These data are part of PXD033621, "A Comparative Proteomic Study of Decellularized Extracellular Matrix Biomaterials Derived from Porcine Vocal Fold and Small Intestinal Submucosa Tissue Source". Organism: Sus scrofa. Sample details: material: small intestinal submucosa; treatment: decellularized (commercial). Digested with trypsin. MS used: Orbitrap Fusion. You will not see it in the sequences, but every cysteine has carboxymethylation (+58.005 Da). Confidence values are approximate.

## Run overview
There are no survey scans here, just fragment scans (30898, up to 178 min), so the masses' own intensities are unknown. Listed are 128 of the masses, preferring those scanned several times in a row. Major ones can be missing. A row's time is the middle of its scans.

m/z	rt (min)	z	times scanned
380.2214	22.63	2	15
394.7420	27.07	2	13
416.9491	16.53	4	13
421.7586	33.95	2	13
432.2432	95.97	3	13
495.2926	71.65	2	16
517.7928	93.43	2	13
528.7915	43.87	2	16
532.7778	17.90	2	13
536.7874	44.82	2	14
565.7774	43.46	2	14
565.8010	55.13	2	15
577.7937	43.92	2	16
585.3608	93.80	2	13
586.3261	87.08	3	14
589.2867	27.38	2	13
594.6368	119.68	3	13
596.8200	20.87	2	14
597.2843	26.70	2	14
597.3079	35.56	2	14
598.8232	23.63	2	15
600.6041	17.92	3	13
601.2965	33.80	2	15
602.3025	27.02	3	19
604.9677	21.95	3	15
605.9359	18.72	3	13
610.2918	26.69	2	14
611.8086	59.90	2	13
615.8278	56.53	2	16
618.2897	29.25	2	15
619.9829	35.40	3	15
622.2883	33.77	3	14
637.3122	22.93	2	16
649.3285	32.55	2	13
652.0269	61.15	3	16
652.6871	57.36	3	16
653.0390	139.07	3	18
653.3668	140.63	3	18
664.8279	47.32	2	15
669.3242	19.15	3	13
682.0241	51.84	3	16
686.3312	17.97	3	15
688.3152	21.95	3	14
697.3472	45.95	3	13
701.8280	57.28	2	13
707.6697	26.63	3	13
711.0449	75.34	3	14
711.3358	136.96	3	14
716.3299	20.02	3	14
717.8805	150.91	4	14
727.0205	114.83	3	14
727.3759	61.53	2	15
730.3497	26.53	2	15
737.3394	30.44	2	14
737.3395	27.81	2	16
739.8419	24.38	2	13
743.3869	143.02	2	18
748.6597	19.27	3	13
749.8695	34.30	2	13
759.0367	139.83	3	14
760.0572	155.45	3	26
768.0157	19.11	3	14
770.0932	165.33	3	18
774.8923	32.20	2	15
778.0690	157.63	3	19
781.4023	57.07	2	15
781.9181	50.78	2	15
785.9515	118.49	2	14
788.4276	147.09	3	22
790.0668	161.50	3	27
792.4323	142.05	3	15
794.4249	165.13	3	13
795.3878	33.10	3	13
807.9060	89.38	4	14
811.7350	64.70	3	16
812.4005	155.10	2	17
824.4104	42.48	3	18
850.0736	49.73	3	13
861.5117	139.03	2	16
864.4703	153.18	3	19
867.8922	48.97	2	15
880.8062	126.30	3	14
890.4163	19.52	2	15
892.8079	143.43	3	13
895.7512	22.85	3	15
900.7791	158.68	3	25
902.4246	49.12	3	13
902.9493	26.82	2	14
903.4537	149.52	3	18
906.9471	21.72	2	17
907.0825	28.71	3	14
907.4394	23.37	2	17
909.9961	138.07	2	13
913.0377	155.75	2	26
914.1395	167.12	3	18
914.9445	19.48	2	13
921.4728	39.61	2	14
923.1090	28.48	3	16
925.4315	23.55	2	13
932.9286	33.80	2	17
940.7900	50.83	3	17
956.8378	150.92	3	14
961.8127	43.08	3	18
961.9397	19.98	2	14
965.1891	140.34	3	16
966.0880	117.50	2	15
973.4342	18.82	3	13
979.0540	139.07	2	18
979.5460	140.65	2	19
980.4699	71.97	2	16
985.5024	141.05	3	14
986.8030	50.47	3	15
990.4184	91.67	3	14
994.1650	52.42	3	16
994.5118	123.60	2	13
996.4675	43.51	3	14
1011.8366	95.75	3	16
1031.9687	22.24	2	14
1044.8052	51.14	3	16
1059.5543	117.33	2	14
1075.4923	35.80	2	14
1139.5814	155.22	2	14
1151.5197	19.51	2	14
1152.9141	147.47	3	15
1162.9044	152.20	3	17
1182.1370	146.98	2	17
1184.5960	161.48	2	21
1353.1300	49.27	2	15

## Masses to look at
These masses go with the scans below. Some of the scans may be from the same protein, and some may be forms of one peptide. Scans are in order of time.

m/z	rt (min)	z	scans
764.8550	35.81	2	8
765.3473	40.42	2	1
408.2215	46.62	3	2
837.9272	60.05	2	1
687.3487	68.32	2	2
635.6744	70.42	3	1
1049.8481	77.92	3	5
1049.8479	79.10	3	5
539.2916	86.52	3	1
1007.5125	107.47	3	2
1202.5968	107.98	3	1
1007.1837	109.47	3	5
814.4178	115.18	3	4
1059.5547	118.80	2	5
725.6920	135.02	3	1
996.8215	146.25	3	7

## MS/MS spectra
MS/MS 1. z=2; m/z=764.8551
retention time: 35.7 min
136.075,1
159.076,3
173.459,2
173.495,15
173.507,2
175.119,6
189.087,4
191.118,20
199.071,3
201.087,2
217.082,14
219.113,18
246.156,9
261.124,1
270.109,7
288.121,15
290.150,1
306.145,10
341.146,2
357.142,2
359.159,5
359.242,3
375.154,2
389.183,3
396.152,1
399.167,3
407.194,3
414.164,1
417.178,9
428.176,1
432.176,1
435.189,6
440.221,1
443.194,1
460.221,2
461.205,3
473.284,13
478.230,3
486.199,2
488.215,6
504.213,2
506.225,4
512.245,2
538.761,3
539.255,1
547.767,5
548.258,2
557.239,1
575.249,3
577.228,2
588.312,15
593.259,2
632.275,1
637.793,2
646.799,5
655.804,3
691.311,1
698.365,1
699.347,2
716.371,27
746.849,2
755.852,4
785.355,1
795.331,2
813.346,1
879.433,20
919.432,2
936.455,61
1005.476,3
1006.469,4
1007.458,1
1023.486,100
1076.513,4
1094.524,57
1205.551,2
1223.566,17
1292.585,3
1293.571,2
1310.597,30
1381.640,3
Top candidate: FASEASGYQDNIAR
Confidence: almost certain, 99%
Protein: Desmin (DES, P02540)
Ions assigned:
| m/z | ion |
|---|---|
| 136.075 | immonium Y |
| 159.076 | int. AS |
| 175.119 | y1+ |
| 189.087 | int. SE-CO |
| 191.118 | a2+ |
| 199.071 | int. SE-H2O |
| 201.087 | int. EA |
| 217.082 | int. SE |
| 219.113 | b2+ |
| 246.156 | y2+ |
| 270.109 | int. ASE-H2O |
| 288.121 | int. ASE |
| 306.145 | b3+ |
| 359.159 | int. ASEA |
| 359.242 | y3+ |
| 375.154 | int. SEAS |
| 407.194 | a4+ |
| 417.178 | b4-H2O+ |
| 435.189 | b4+ |
| 440.221 | y7++ |
| 460.221 | y8-NH3++ |
| 473.284 | y4+ |
| 478.230 | a5+ |
| 488.215 | b5-H2O+ |
| 506.225 | b5+ |
| 512.245 | y9++ |
| 538.761 | y10-H2O++ |
| 539.255 | y10-NH3++ |
| 547.767 | y10++ |
| 575.249 | b6-H2O+ |
| 588.312 | y5+ |
| 593.259 | b6+ |
| 632.275 | b7-H2O+ |
| 646.799 | y12-H2O++ |
| 655.804 | y12++ |
| 698.365 | y6-H2O+ |
| 699.347 | y6-NH3+ |
| 716.371 | y6+ |
| 755.852 | p-H2O++ |
| 795.331 | b8-H2O+ |
| 813.346 | b8+ |
| 879.433 | y7+ |
| 919.432 | y8-NH3+ |
| 936.455 | y8+ |
| 1005.476 | y9-H2O+ |
| 1006.469 | y9-NH3+ |
| 1023.486 | y9+ |
| 1076.513 | y10-H2O+ |
| 1094.524 | y10+ |
| 1205.551 | y11-H2O+ |
| 1223.566 | y11+ |
| 1292.585 | y12-H2O+ |
| 1293.571 | y12-NH3+ |
| 1310.597 | y12+ |
| 1381.640 | y13+ |

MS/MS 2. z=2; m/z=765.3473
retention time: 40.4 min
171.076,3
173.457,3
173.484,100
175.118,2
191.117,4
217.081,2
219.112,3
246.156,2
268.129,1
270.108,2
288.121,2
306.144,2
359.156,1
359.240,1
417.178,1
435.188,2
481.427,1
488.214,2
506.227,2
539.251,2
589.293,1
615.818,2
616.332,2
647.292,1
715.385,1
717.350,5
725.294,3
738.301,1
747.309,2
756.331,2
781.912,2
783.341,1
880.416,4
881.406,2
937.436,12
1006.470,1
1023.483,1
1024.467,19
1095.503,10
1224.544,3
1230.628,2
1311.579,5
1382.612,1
Relative to scan 1, this peptide measures about 0.98 Da heavier. The peaks in common include that scan's b2+, b3+, b4+, b5+, y1+, y2+ and y3+. Shifted by that mass: scan 1's y5+ to 589.293, y6+ to 717.350, y7+ to 880.416, y8+ to 937.436, y9+ to 1024.467.
Top candidate: FASEASGYQDN[+0.9840]IAR
Confidence: highly likely, 95%
Protein: Desmin (DES, P02540)
Ions assigned:
| m/z | ion |
|---|---|
| 175.118 | y1+ |
| 191.117 | a2+ |
| 219.112 | b2+ |
| 246.156 | y2+ |
| 270.108 | int. ASE-H2O |
| 288.121 | int. ASE |
| 306.144 | b3+ |
| 359.156 | int. ASEA |
| 359.240 | y3+ |
| 417.178 | b4-H2O+ |
| 435.188 | b4+ |
| 488.214 | b5-H2O+ |
| 506.227 | b5+ |
| 539.251 | y10-H2O++ |
| 589.293 | y5+ |
| 647.292 | y12-H2O++ |
| 717.350 | y6+ |
| 880.416 | y7+ |
| 937.436 | y8+ |
| 1024.467 | y9+ |
| 1095.503 | y10+ |
| 1224.544 | y11+ |
| 1311.579 | y12+ |
| 1382.612 | y13+ |

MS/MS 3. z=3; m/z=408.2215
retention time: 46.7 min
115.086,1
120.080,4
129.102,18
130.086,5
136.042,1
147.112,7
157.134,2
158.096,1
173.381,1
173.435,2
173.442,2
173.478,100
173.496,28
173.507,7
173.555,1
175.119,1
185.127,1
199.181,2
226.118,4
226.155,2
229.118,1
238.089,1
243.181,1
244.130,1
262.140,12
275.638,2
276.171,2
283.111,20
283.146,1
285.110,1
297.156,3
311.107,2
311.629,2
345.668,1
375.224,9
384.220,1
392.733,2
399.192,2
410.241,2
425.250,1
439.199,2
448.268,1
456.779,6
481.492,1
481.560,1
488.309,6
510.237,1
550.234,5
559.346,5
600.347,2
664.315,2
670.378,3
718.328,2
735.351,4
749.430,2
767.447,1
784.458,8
Top candidate: M[+31.9898]FKPQALLDK
Confidence: highly likely, 85%
Protein: FERM domain containing kindlin 2 (FERMT2, A0A8D1VA11)
Ions assigned:
| m/z | ion |
|---|---|
| 120.080 | immonium F |
| 129.102 | y1-H2O+ |
| 130.086 | y1-NH3+ |
| 136.042 | a1+ |
| 147.112 | y1+ |
| 244.130 | y2-H2O+ |
| 262.140 | y2+ |
| 283.111 | a2+ |
| 297.156 | int. PQA |
| 311.107 | b2+ |
| 375.224 | y3+ |
| 384.220 | y7-NH3++ |
| 392.733 | y7++ |
| 410.241 | int. PQAL |
| 425.250 | int. KPQA |
| 439.199 | b3+ |
| 448.268 | y8-NH3++ |
| 456.779 | y8++ |
| 488.309 | y4+ |
| 559.346 | y5+ |
| 664.315 | b5+ |
| 670.378 | y6-NH3+ |
| 718.328 | b6-NH3+ |
| 735.351 | b6+ |
| 784.458 | y7+ |

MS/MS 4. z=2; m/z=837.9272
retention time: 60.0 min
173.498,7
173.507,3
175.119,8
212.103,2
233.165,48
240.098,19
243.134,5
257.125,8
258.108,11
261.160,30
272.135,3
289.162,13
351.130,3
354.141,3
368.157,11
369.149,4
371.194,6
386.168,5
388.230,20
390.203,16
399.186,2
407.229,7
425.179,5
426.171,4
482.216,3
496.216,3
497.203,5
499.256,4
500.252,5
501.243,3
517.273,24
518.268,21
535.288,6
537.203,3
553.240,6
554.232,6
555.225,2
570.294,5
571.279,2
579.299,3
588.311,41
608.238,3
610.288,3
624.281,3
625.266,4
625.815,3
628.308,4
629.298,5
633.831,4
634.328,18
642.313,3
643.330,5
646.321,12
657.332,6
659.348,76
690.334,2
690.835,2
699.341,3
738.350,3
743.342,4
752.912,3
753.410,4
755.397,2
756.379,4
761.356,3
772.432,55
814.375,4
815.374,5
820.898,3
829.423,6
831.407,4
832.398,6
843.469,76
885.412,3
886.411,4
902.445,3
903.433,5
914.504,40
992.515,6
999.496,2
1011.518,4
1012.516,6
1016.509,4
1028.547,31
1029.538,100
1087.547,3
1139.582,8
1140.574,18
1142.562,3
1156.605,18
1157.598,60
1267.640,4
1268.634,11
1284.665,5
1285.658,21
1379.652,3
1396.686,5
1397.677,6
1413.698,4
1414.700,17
Top candidate: FLEQQN[+0.9840]AALAAEVNR
Confidence: almost certain, 99%
Protein: Desmin (DES, P02540)
Ions assigned:
| m/z | ion |
|---|---|
| 175.119 | y1+ |
| 233.165 | a2+ |
| 240.098 | int. EQ-H2O |
| 243.134 | int. LE |
| 257.125 | int. QQ |
| 258.108 | int. EQ |
| 261.160 | b2+ |
| 272.135 | y2-NH3+ |
| 289.162 | y2+ |
| 368.157 | int. EQQ-H2O |
| 371.194 | int. LEQ |
| 386.168 | int. EQQ |
| 388.230 | y3+ |
| 390.203 | b3+ |
| 499.256 | y4-H2O+ |
| 500.252 | b4-H2O+ |
| 501.243 | b4-NH3+ |
| 517.273 | y4+ |
| 518.268 | b4+ |
| 570.294 | y5-H2O+ |
| 571.279 | y5-NH3+ |
| 579.299 | y11++ |
| 588.311 | y5+ |
| 628.308 | b5-H2O+ |
| 629.298 | b5-NH3+ |
| 634.328 | y12-H2O++ |
| 642.313 | y6-NH3+ |
| 643.330 | y12++ |
| 646.321 | b5+ |
| 659.348 | y6+ |
| 699.341 | y13-NH3++ |
| 743.342 | b6-H2O+ |
| 755.397 | y7-NH3+ |
| 761.356 | b6+ |
| 772.432 | y7+ |
| 814.375 | b7-H2O+ |
| 829.423 | p-NH3++ |
| 832.398 | b7+ |
| 843.469 | y8+ |
| 885.412 | b8-H2O+ |
| 903.433 | b8+ |
| 914.504 | y9+ |
| 1011.518 | y10-H2O+ |
| 1012.516 | y10-NH3+ |
| 1016.509 | b9+ |
| 1029.538 | y10+ |
| 1087.547 | b10+ |
| 1139.582 | y11-H2O+ |
| 1140.574 | b11-H2O+ |
| 1157.598 | y11+ |
| 1267.640 | y12-H2O+ |
| 1268.634 | y12-NH3+ |
| 1285.658 | y12+ |
| 1396.686 | y13-H2O+ |
| 1397.677 | y13-NH3+ |
| 1414.700 | y13+ |

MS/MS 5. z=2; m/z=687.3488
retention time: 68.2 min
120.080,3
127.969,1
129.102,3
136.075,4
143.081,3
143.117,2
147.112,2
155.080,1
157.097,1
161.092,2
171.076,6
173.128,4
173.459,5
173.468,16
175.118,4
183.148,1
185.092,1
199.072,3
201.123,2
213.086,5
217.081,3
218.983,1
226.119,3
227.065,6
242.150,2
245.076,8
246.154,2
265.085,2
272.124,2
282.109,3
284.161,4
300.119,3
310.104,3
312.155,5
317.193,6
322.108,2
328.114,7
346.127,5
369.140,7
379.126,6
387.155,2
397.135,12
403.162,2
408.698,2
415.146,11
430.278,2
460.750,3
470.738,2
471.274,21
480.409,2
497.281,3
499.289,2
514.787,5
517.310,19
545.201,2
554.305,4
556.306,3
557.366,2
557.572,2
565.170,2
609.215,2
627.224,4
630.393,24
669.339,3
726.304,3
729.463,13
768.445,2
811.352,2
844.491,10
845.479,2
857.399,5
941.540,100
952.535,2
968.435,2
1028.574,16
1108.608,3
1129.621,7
Top candidate: EDTSPDVLSLAAR
Confidence: almost certain, 99%
Protein: Nidogen-2 (NID2, A0A8D1KR58)
Ions assigned:
| m/z | ion |
|---|---|
| 143.081 | int. AA |
| 157.097 | int. SP-CO |
| 173.128 | int. LS-CO |
| 175.118 | y1+ |
| 185.092 | int. SP |
| 201.123 | int. LS |
| 213.086 | int. PD |
| 217.081 | a2+ |
| 227.065 | b2-H2O+ |
| 245.076 | b2+ |
| 246.154 | y2+ |
| 282.109 | int. SPD-H2O |
| 300.119 | int. SPD |
| 312.155 | int. PDV |
| 317.193 | y3+ |
| 328.114 | b3-H2O+ |
| 346.127 | b3+ |
| 415.146 | b4-H2O+ |
| 430.278 | y4+ |
| 471.274 | y9++ |
| 514.787 | y10++ |
| 517.310 | y5+ |
| 556.306 | y11-H2O++ |
| 627.224 | b6-H2O+ |
| 630.393 | y6+ |
| 729.463 | y7+ |
| 844.491 | y8+ |
| 857.399 | b8+ |
| 941.540 | y9+ |
| 1028.574 | y10+ |
| 1129.621 | y11+ |

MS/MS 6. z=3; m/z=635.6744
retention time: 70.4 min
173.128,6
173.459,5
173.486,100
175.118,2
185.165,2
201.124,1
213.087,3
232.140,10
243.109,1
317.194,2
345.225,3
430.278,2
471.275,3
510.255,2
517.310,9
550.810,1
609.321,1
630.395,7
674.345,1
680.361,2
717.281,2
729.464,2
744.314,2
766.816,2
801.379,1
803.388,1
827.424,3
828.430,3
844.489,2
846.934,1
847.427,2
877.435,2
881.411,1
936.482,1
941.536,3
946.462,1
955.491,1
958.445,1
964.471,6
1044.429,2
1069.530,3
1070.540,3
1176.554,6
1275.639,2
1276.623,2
Relative to scan 5, this peptide measures about 531.32 Da heavier. The peaks in common include scan 5's y3+, y4+, y5+, y6+, y7+, y8+, y9+ and y9++. Moved by the same mass: that scan's b3+ to 877.435 (b7+ here).
Top candidate: VLYREDTSPDVLSLAAR
Confidence: almost certain, 99%
Protein: Nidogen-2 (NID2, A0A8D1KR58)
Ions assigned:
| m/z | ion |
|---|---|
| 175.118 | y1+ |
| 185.165 | a2+ |
| 317.194 | y3+ |
| 430.278 | y4+ |
| 471.275 | y9++ |
| 517.310 | y5+ |
| 630.395 | y6+ |
| 729.464 | y7+ |
| 844.489 | y8+ |
| 846.934 | y15++ |
| 877.435 | b7+ |
| 936.482 | a8+ |
| 941.536 | y9+ |
| 946.462 | b8-H2O+ |
| 964.471 | b8+ |
| 1176.554 | b10+ |
| 1275.639 | b11+ |

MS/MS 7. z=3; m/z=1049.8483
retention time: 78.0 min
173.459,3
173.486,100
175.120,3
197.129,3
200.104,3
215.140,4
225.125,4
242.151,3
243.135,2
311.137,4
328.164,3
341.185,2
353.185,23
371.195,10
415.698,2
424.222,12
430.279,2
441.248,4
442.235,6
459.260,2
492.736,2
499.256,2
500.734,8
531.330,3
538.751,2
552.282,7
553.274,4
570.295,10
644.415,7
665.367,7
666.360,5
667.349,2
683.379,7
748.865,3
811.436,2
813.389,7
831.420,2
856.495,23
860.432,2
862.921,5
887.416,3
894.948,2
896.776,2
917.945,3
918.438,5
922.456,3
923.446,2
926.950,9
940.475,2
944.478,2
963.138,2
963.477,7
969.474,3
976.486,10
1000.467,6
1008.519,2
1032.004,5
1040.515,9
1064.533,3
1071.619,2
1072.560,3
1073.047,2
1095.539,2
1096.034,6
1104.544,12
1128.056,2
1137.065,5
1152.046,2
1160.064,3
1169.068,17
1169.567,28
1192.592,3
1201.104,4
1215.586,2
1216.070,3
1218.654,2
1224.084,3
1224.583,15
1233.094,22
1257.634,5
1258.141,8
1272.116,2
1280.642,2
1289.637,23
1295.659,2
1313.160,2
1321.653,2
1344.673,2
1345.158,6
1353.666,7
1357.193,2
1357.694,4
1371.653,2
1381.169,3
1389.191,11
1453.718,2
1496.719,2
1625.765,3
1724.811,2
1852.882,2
Top candidate: ELQAQLQEQQVQVEM[+31.9898]DM[+15.9949]SKPDLTAALR
Confidence: highly likely, 90%
Protein: Desmin (DES, P02540)
Ions assigned:
| m/z | ion |
|---|---|
| 175.120 | y1+ |
| 200.104 | int. QA |
| 215.140 | a2+ |
| 225.125 | b2-H2O+ |
| 242.151 | int. LQ |
| 243.135 | b2+ |
| 328.164 | int. QAQ |
| 341.185 | int. KPD |
| 353.185 | b3-H2O+ |
| 371.195 | b3+ |
| 424.222 | b4-H2O+ |
| 430.279 | y4+ |
| 441.248 | int. LQAQ |
| 442.235 | b4+ |
| 499.256 | int. QLQE |
| 531.330 | y5+ |
| 552.282 | b5-H2O+ |
| 570.295 | b5+ |
| 644.415 | y6+ |
| 665.367 | b6-H2O+ |
| 667.349 | y12++ |
| 683.379 | b6+ |
| 748.865 | y13++ |
| 811.436 | b7+ |
| 813.389 | y14++ |
| 856.495 | y8+ |
| 862.921 | y15++ |
| 894.948 | y16-CH4SO++ |
| 917.945 | y16-H2O++ |
| 918.438 | y16-NH3++ |
| 923.446 | b8-NH3+ |
| 926.950 | y16++ |
| 940.475 | b8+ |
| 976.486 | y17++ |
| 1008.519 | y18-CH4SO++ |
| 1032.004 | y18-NH3++ |
| 1040.515 | y18++ |
| 1071.619 | y10+ |
| 1095.539 | y19-H2O++ |
| 1096.034 | y19-NH3++ |
| 1104.544 | y19++ |
| 1137.065 | y20-CH4SO++ |
| 1160.064 | y20-H2O++ |
| 1169.068 | y20++ |
| 1169.567 | y20++ 13C |
| 1201.104 | y21-CH4SO++ |
| 1218.654 | y11+ |
| 1224.084 | y21-H2O++ |
| 1224.583 | y21-NH3++ |
| 1233.094 | y21++ |
| 1257.634 | y22-CH4SO++ |
| 1258.141 | y22-CH4SO++ 13C |
| 1280.642 | y22-H2O++ |
| 1289.637 | y22++ |
| 1295.659 | b11+ |
| 1344.673 | y23-H2O++ |
| 1345.158 | y23-NH3++ |
| 1353.666 | y23++ |
| 1357.193 | y24-CH4SO++ |
| 1357.694 | y24-CH4SO++ 13C |
| 1389.191 | y24++ |
| 1496.719 | y13+ |
| 1625.765 | y14+ |
| 1852.882 | y16+ |

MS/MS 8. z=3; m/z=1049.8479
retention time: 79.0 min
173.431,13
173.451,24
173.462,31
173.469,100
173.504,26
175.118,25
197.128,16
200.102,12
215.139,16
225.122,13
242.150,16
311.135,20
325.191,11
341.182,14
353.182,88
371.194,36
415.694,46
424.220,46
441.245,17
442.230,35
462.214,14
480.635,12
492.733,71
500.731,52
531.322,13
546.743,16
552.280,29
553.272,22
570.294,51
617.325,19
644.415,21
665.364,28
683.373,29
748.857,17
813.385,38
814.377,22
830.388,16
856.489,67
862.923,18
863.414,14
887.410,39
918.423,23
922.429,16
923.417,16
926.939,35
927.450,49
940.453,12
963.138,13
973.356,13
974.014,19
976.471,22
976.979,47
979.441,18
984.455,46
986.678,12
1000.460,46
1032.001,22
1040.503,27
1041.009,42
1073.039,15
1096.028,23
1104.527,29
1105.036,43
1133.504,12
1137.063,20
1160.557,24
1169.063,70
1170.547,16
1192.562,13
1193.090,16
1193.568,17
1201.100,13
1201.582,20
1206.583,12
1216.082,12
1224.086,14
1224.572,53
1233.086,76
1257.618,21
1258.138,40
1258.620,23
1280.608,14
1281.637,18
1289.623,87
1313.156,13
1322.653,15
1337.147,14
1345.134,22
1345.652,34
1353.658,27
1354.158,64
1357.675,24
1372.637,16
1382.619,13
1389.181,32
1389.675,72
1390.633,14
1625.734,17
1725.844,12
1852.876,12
Same precursor as scan 7. A modification may sit on another residue here, which would move the fragments between the two sites. The peaks in common include that scan's y17++, y18++, y19++, y20++, y21++, y22++, y23++ and y24++.
Top candidate: ELQAQLQEQQVQVEM[+15.9949]DM[+31.9898]SKPDLTAALR
Confidence: highly likely, 90%
Protein: Desmin (DES, P02540)
Ions assigned:
| m/z | ion |
|---|---|
| 175.118 | y1+ |
| 200.102 | int. QA |
| 215.139 | a2+ |
| 225.122 | b2-H2O+ |
| 242.150 | int. LQ |
| 341.182 | int. KPD |
| 353.182 | b3-H2O+ |
| 371.194 | b3+ |
| 424.220 | b4-H2O+ |
| 441.245 | int. LQAQ |
| 442.230 | b4+ |
| 531.322 | y5+ |
| 552.280 | b5-H2O+ |
| 553.272 | b5-NH3+ |
| 570.294 | b5+ |
| 644.415 | y6+ |
| 665.364 | b6-H2O+ |
| 683.373 | b6+ |
| 748.857 | y13++ |
| 813.385 | y14++ |
| 856.489 | y8+ |
| 862.923 | y15++ |
| 918.423 | y16-NH3++ |
| 926.939 | y16++ |
| 976.471 | y17++ |
| 976.979 | y17++ 13C |
| 1032.001 | y18-NH3++ |
| 1040.503 | y18++ |
| 1041.009 | y18++ 13C |
| 1096.028 | y19-NH3++ |
| 1104.527 | y19++ |
| 1105.036 | y19++ 13C |
| 1137.063 | y20-CH4SO++ |
| 1160.557 | y20-NH3++ |
| 1169.063 | y20++ |
| 1224.086 | y21-H2O++ |
| 1224.572 | y21-NH3++ |
| 1233.086 | y21++ |
| 1280.608 | y22-H2O++ |
| 1289.623 | y22++ |
| 1345.134 | y23-NH3++ |
| 1353.658 | y23++ |
| 1354.158 | y23++ 13C |
| 1389.181 | y24++ |
| 1389.675 | y24++ 13C |
| 1625.734 | y14+ |
| 1852.876 | y16+ |

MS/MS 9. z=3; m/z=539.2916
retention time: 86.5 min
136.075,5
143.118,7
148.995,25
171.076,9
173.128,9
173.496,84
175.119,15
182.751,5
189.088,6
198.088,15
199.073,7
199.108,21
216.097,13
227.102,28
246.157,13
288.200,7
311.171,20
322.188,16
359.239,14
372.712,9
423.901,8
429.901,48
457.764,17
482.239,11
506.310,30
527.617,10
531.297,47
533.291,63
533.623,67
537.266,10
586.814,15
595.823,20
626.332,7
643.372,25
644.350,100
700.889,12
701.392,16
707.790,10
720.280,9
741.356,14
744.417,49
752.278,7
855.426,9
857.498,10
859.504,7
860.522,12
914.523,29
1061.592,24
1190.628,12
Top candidate: QSLPEFGITHFIAR
Confidence: almost certain, 99%
Protein: FERM domain containing kindlin 2 (FERMT2, A0A8D1VA11)
Ions assigned:
| m/z | ion |
|---|---|
| 175.119 | y1+ |
| 198.088 | b2-H2O+ |
| 199.073 | b2-NH3+ |
| 199.108 | int. PE-CO |
| 216.097 | b2+ |
| 227.102 | int. PE |
| 246.157 | y2+ |
| 311.171 | b3-H2O+ |
| 322.188 | y5++ |
| 359.239 | y3+ |
| 372.712 | y6++ |
| 429.901 | y11+++ |
| 457.764 | y8++ |
| 506.310 | y4+ |
| 531.297 | y9++ |
| 533.291 | p-H2O+++ |
| 533.623 | p-NH3+++ |
| 537.266 | b5-H2O+ |
| 586.814 | y10-H2O++ |
| 595.823 | y10++ |
| 643.372 | y5+ |
| 644.350 | y11++ |
| 700.889 | y12++ |
| 701.392 | y12++ 13C |
| 741.356 | b7-H2O+ |
| 744.417 | y6+ |
| 855.426 | b8-NH3+ |
| 857.498 | y7+ |
| 914.523 | y8+ |
| 1061.592 | y9+ |
| 1190.628 | y10+ |

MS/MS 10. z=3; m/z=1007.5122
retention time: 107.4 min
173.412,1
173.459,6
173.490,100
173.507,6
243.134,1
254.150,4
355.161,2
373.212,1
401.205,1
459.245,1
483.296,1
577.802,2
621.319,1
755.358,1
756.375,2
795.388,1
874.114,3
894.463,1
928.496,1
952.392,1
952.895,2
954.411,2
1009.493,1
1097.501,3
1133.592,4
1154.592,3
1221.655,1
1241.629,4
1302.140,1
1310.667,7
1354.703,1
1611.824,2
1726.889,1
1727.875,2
Top candidate: ASLEPGAEPETIVN[+0.9840]SGLISPEGLAIDHFR
Confidence: highly likely, 85%
Protein: Nidogen-2 (NID2, A0A8D1KR58)
Ions assigned:
| m/z | ion |
|---|---|
| 254.150 | b3-H2O+ |
| 355.161 | int. EPGA |
| 373.212 | a4+ |
| 401.205 | b4+ |
| 459.245 | y3+ |
| 577.802 | y10++ |
| 621.319 | y11++ |
| 755.358 | b8+ |
| 928.496 | y8+ |
| 1133.592 | y21++ |
| 1154.592 | y10+ |
| 1241.629 | y11+ |
| 1302.140 | y25-NH3++ |
| 1310.667 | y25++ |
| 1354.703 | y12+ |
| 1611.824 | y15+ |
| 1726.889 | y16+ |

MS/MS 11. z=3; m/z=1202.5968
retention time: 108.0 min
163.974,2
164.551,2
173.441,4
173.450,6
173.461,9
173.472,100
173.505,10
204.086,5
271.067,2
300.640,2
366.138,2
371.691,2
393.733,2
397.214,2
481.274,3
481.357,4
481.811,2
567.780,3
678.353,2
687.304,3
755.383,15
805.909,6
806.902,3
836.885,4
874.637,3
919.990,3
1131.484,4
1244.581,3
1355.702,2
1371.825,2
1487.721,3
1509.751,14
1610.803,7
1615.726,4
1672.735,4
Top candidate: KLDDQSEDEALELEGPLITPGPGSIYSSPGLYSK
Confidence: highly likely, 90%
Protein: FERM domain containing kindlin 2 (FERMT2, A0A8D1VA11)
Ions assigned:
| m/z | ion |
|---|---|
| 397.214 | y3+ |
| 678.353 | y13++ |
| 687.304 | b12++ |
| 755.383 | y15++ |
| 805.909 | y16++ |
| 836.885 | b15++ |
| 1131.484 | b10+ |
| 1244.581 | b11+ |
| 1355.702 | y13+ |
| 1509.751 | y15+ |
| 1610.803 | y16+ |
| 1615.726 | b14+ |
| 1672.735 | b15+ |

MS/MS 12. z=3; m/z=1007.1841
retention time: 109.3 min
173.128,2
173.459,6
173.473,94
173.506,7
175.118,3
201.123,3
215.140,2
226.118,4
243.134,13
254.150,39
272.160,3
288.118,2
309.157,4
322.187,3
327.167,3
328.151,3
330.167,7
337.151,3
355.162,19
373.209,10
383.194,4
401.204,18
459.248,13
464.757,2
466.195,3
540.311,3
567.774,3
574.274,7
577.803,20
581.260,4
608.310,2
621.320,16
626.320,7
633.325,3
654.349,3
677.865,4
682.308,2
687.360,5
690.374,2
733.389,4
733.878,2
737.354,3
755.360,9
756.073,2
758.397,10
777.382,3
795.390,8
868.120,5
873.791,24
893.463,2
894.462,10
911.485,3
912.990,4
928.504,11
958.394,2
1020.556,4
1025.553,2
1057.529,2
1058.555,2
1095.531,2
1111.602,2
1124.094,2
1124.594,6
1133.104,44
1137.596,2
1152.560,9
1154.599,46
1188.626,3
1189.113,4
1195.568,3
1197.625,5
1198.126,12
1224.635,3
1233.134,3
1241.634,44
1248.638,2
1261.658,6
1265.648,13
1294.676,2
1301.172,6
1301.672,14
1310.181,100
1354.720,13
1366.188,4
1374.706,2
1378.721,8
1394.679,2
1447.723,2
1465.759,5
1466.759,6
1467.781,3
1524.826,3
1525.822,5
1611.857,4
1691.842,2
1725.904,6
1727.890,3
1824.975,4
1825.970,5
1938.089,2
Against scan 10, the neutral mass is about 0.98 Da lighter. Recurring here: that scan's y3+, y8+, y10+, y10++, y11+, y11++, y12+ and y15+. Shifted by that mass, divided by the ion's charge: that scan's y16+ to 1725.904, y21++ to 1133.104, y25++ to 1310.181.
Top candidate: ASLEPGAEPETIVNSGLISPEGLAIDHFR
Confidence: almost certain, 99%
Protein: Nidogen-2 (NID2, A0A8D1KR58)
Ions assigned:
| m/z | ion |
|---|---|
| 173.128 | int. SL-CO |
| 175.118 | y1+ |
| 201.123 | int. SL |
| 215.140 | int. TI |
| 226.118 | int. PGA |
| 243.134 | int. LE |
| 254.150 | b3-H2O+ |
| 272.160 | b3+ |
| 322.187 | y2+ |
| 328.151 | int. PET |
| 330.167 | int. SLE |
| 355.162 | int. EPGA |
| 373.209 | a4+ |
| 383.194 | b4-H2O+ |
| 401.204 | b4+ |
| 459.248 | y3+ |
| 464.757 | y8++ |
| 574.274 | y4+ |
| 577.803 | y10++ |
| 581.260 | int. PGAEPE |
| 608.310 | b7-H2O+ |
| 621.320 | y11++ |
| 626.320 | b7+ |
| 654.349 | int. PETIVN |
| 677.865 | y12++ |
| 687.360 | y5+ |
| 737.354 | b8-H2O+ |
| 755.360 | b8+ |
| 758.397 | y6+ |
| 911.485 | y8-NH3+ |
| 912.990 | y17++ |
| 928.504 | y8+ |
| 1124.094 | y21-H2O++ |
| 1124.594 | y21-NH3++ |
| 1133.104 | y21++ |
| 1154.599 | y10+ |
| 1188.626 | y22-H2O++ |
| 1189.113 | y22-NH3++ |
| 1197.625 | y22++ |
| 1198.126 | y22++ 13C |
| 1224.635 | y23-NH3++ |
| 1233.134 | y23++ |
| 1241.634 | y11+ |
| 1261.658 | y24++ |
| 1301.172 | y25-H2O++ |
| 1301.672 | y25-NH3++ |
| 1310.181 | y25++ |
| 1354.720 | y12+ |
| 1366.188 | y26-NH3++ |
| 1374.706 | y26++ |
| 1465.759 | y28-H2O++ |
| 1524.826 | y14+ |
| 1525.822 | y14+ 13C |
| 1611.857 | y15+ |
| 1725.904 | y16+ |
| 1824.975 | y17+ |
| 1825.970 | y17+ 13C |

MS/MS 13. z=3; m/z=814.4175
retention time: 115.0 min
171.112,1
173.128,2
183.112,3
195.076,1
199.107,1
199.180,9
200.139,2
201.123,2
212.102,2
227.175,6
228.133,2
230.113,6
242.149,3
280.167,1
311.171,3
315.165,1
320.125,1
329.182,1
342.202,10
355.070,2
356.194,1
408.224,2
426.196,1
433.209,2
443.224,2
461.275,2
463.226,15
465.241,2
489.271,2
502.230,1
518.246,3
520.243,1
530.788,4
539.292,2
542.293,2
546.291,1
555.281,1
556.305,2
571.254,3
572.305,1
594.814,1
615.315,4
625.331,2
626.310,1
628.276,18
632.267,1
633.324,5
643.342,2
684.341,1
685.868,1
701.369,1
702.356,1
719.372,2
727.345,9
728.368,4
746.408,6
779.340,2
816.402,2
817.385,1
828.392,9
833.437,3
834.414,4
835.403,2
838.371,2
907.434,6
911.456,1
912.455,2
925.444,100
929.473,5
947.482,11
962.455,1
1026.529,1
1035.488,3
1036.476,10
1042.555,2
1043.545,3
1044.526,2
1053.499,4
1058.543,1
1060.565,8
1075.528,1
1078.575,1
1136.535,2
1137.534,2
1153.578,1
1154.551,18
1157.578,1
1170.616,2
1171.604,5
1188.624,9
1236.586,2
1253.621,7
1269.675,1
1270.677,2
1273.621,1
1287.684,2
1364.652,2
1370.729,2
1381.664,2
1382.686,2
Top candidate: LLDFGSLSNLQVTQPTVGM[+31.9898]NFK
Confidence: highly likely, 90%
Protein: Small ribosomal subunit protein eS17 (RPS17, Q6QAP7)
Ions assigned:
| m/z | ion |
|---|---|
| 171.112 | int. PT-CO |
| 173.128 | int. SL-CO |
| 183.112 | int. SL-H2O |
| 199.107 | int. PT |
| 199.180 | a2+ |
| 200.139 | int. NL-CO |
| 201.123 | int. SL |
| 212.102 | int. TQ-H2O |
| 227.175 | b2+ |
| 228.133 | int. NL |
| 230.113 | int. TQ |
| 242.149 | int. LQ |
| 311.171 | int. QVT-H2O |
| 315.165 | int. LSN |
| 320.125 | int. DFG |
| 329.182 | int. QVT |
| 342.202 | b3+ |
| 356.194 | int. NLQ |
| 408.224 | y3+ |
| 433.209 | int. LDFG |
| 443.224 | int. SNLQ |
| 461.275 | a4+ |
| 463.226 | y8++ |
| 489.271 | b4+ |
| 518.246 | y9-H2O++ |
| 546.291 | b5+ |
| 571.254 | y4+ |
| 615.315 | b6-H2O+ |
| 628.276 | y5+ |
| 632.267 | int. PTVGM[+31.9898]N |
| 633.324 | b6+ |
| 727.345 | y6+ |
| 746.408 | b7+ |
| 828.392 | y7+ |
| 833.437 | b8+ |
| 907.434 | y8-H2O+ |
| 925.444 | y8+ |
| 929.473 | b9-H2O+ |
| 947.482 | b9+ |
| 1035.488 | y9-H2O+ |
| 1036.476 | y9-NH3+ |
| 1042.555 | b10-H2O+ |
| 1043.545 | b10-NH3+ |
| 1053.499 | y9+ |
| 1060.565 | b10+ |
| 1136.535 | y10-H2O+ |
| 1137.534 | y10-H2O+ 13C |
| 1154.551 | y10+ |
| 1170.616 | b11-H2O+ |
| 1171.604 | b11-NH3+ |
| 1188.624 | b11+ |
| 1236.586 | y11-NH3+ |
| 1253.621 | y11+ |
| 1269.675 | b12-H2O+ |
| 1270.677 | b12-NH3+ |
| 1287.684 | b12+ |
| 1364.652 | y12-NH3+ |
| 1370.729 | b13-H2O+ |

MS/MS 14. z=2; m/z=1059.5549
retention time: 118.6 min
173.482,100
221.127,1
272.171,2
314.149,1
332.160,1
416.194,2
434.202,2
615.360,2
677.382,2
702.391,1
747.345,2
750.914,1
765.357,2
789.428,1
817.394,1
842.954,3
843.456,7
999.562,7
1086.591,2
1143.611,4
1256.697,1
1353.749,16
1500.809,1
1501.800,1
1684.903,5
Top candidate: TFGGAPSFPLGSPLSSPVFPR
Confidence: almost certain, 99%
Protein: Desmin (DES, P02540)
Ions assigned:
| m/z | ion |
|---|---|
| 221.127 | a2+ |
| 272.171 | y2+ |
| 314.149 | int. PSF-H2O |
| 332.160 | int. PSF |
| 416.194 | b5-H2O+ |
| 434.202 | b5+ |
| 615.360 | y5+ |
| 677.382 | y13++ |
| 702.391 | y6+ |
| 747.345 | b8-H2O+ |
| 750.914 | y14++ |
| 765.357 | b8+ |
| 789.428 | y7+ |
| 842.954 | y16++ |
| 999.562 | y9+ |
| 1086.591 | y10+ |
| 1143.611 | y11+ |
| 1256.697 | y12+ |
| 1353.749 | y13+ |
| 1500.809 | y14+ |
| 1501.800 | y14+ 13C |
| 1684.903 | y16+ |

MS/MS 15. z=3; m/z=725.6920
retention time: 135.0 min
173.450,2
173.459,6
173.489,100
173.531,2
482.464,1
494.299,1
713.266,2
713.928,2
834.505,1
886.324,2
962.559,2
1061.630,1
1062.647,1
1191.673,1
Top candidate: TM[+15.9949]ADSSYNVEVQNILSFLK
Confidence: highly likely, 90%
Protein: FERM domain containing kindlin 2 (FERMT2, A0A8D1VA11)
Ions assigned:
| m/z | ion |
|---|---|
| 494.299 | y4+ |
| 834.505 | y7+ |
| 886.324 | b8+ |
| 962.559 | y8+ |
| 1061.630 | y9+ |

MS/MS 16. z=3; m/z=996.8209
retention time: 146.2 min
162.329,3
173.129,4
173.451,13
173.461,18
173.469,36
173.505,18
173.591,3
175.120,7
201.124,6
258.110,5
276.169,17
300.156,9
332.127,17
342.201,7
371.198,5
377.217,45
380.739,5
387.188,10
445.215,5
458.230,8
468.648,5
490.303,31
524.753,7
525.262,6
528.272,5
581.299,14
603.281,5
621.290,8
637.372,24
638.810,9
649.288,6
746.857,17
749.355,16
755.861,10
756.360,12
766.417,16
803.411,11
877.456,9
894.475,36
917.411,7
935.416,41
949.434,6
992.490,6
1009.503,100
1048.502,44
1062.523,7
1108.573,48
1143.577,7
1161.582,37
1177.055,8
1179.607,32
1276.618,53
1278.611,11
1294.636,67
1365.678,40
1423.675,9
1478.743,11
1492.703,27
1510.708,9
Top candidate: VPSSSYGAGELLDFSLADAVN[+0.9840]QEFLTTR
Confidence: highly likely, 95%
Protein: Desmin (DES, P02540)
Ions assigned:
| m/z | ion |
|---|---|
| 173.129 | int. SL-CO |
| 175.120 | y1+ |
| 201.124 | int. SL |
| 258.110 | int. QE |
| 276.169 | y2+ |
| 300.156 | int. GEL |
| 371.198 | b4+ |
| 377.217 | y3+ |
| 387.188 | int. SLAD |
| 458.230 | b5+ |
| 490.303 | y4+ |
| 581.299 | y10-H2O++ |
| 603.281 | b6-H2O+ |
| 621.290 | b6+ |
| 637.372 | y5+ |
| 638.810 | y11-H2O++ |
| 749.355 | b8+ |
| 766.417 | y6+ |
| 877.456 | y7-NH3+ |
| 894.475 | y7+ |
| 917.411 | b10-H2O+ |
| 935.416 | b10+ |
| 1009.503 | y8+ |
| 1048.502 | b11+ |
| 1108.573 | y9+ |
| 1143.577 | b12-H2O+ |
| 1161.582 | b12+ |
| 1179.607 | y10+ |
| 1276.618 | b13+ |
| 1294.636 | y11+ |
| 1365.678 | y12+ |
| 1423.675 | b14+ |
| 1478.743 | y13+ |
| 1492.703 | b15-H2O+ |
| 1510.708 | b15+ |

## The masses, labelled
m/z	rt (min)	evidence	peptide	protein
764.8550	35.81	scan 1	FASEASGYQDNIAR	DES
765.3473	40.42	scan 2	FASEASGYQDN[+0.9840]IAR	DES
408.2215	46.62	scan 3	M[+31.9898]FKPQALLDK	FERMT2
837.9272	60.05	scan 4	FLEQQN[+0.9840]AALAAEVNR	DES
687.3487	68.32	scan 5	EDTSPDVLSLAAR	NID2
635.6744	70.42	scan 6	VLYREDTSPDVLSLAAR	NID2
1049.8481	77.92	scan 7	ELQAQLQEQQVQVEM[+31.9898]DM[+15.9949]SKPDLTAALR	DES
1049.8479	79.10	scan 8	ELQAQLQEQQVQVEM[+15.9949]DM[+31.9898]SKPDLTAALR	DES
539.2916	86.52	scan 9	QSLPEFGITHFIAR	FERMT2
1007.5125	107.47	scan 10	ASLEPGAEPETIVN[+0.9840]SGLISPEGLAIDHFR	NID2
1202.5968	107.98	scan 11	KLDDQSEDEALELEGPLITPGPGSIYSSPGLYSK	FERMT2
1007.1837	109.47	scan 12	ASLEPGAEPETIVNSGLISPEGLAIDHFR	NID2
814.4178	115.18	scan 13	LLDFGSLSNLQVTQPTVGM[+31.9898]NFK	RPS17
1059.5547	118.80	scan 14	TFGGAPSFPLGSPLSSPVFPR	DES
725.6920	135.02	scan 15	TM[+15.9949]ADSSYNVEVQNILSFLK	FERMT2
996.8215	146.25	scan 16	VPSSSYGAGELLDFSLADAVN[+0.9840]QEFLTTR	DES

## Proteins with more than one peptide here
- Scans 1, 2, 4, 7, 8, 14 and 16: 5 peptides of Desmin (DES, P02540). These scans cover residues 17-37, 79-106, 129-143, 250-276 and 357-370 of its 471 residues.
- Scans 3, 9, 11 and 15: 4 peptides of FERM domain containing kindlin 2 (FERMT2, A0A8D1VA11). These scans cover residues 242-275, 324-333, 567-585 and 651-664 of its 768 residues.
- Scans 5, 6, 10 and 12: 3 peptides of Nidogen-2 (NID2, A0A8D1KR58). These scans cover residues 120-136 and 1185-1213 of its 1391 residues.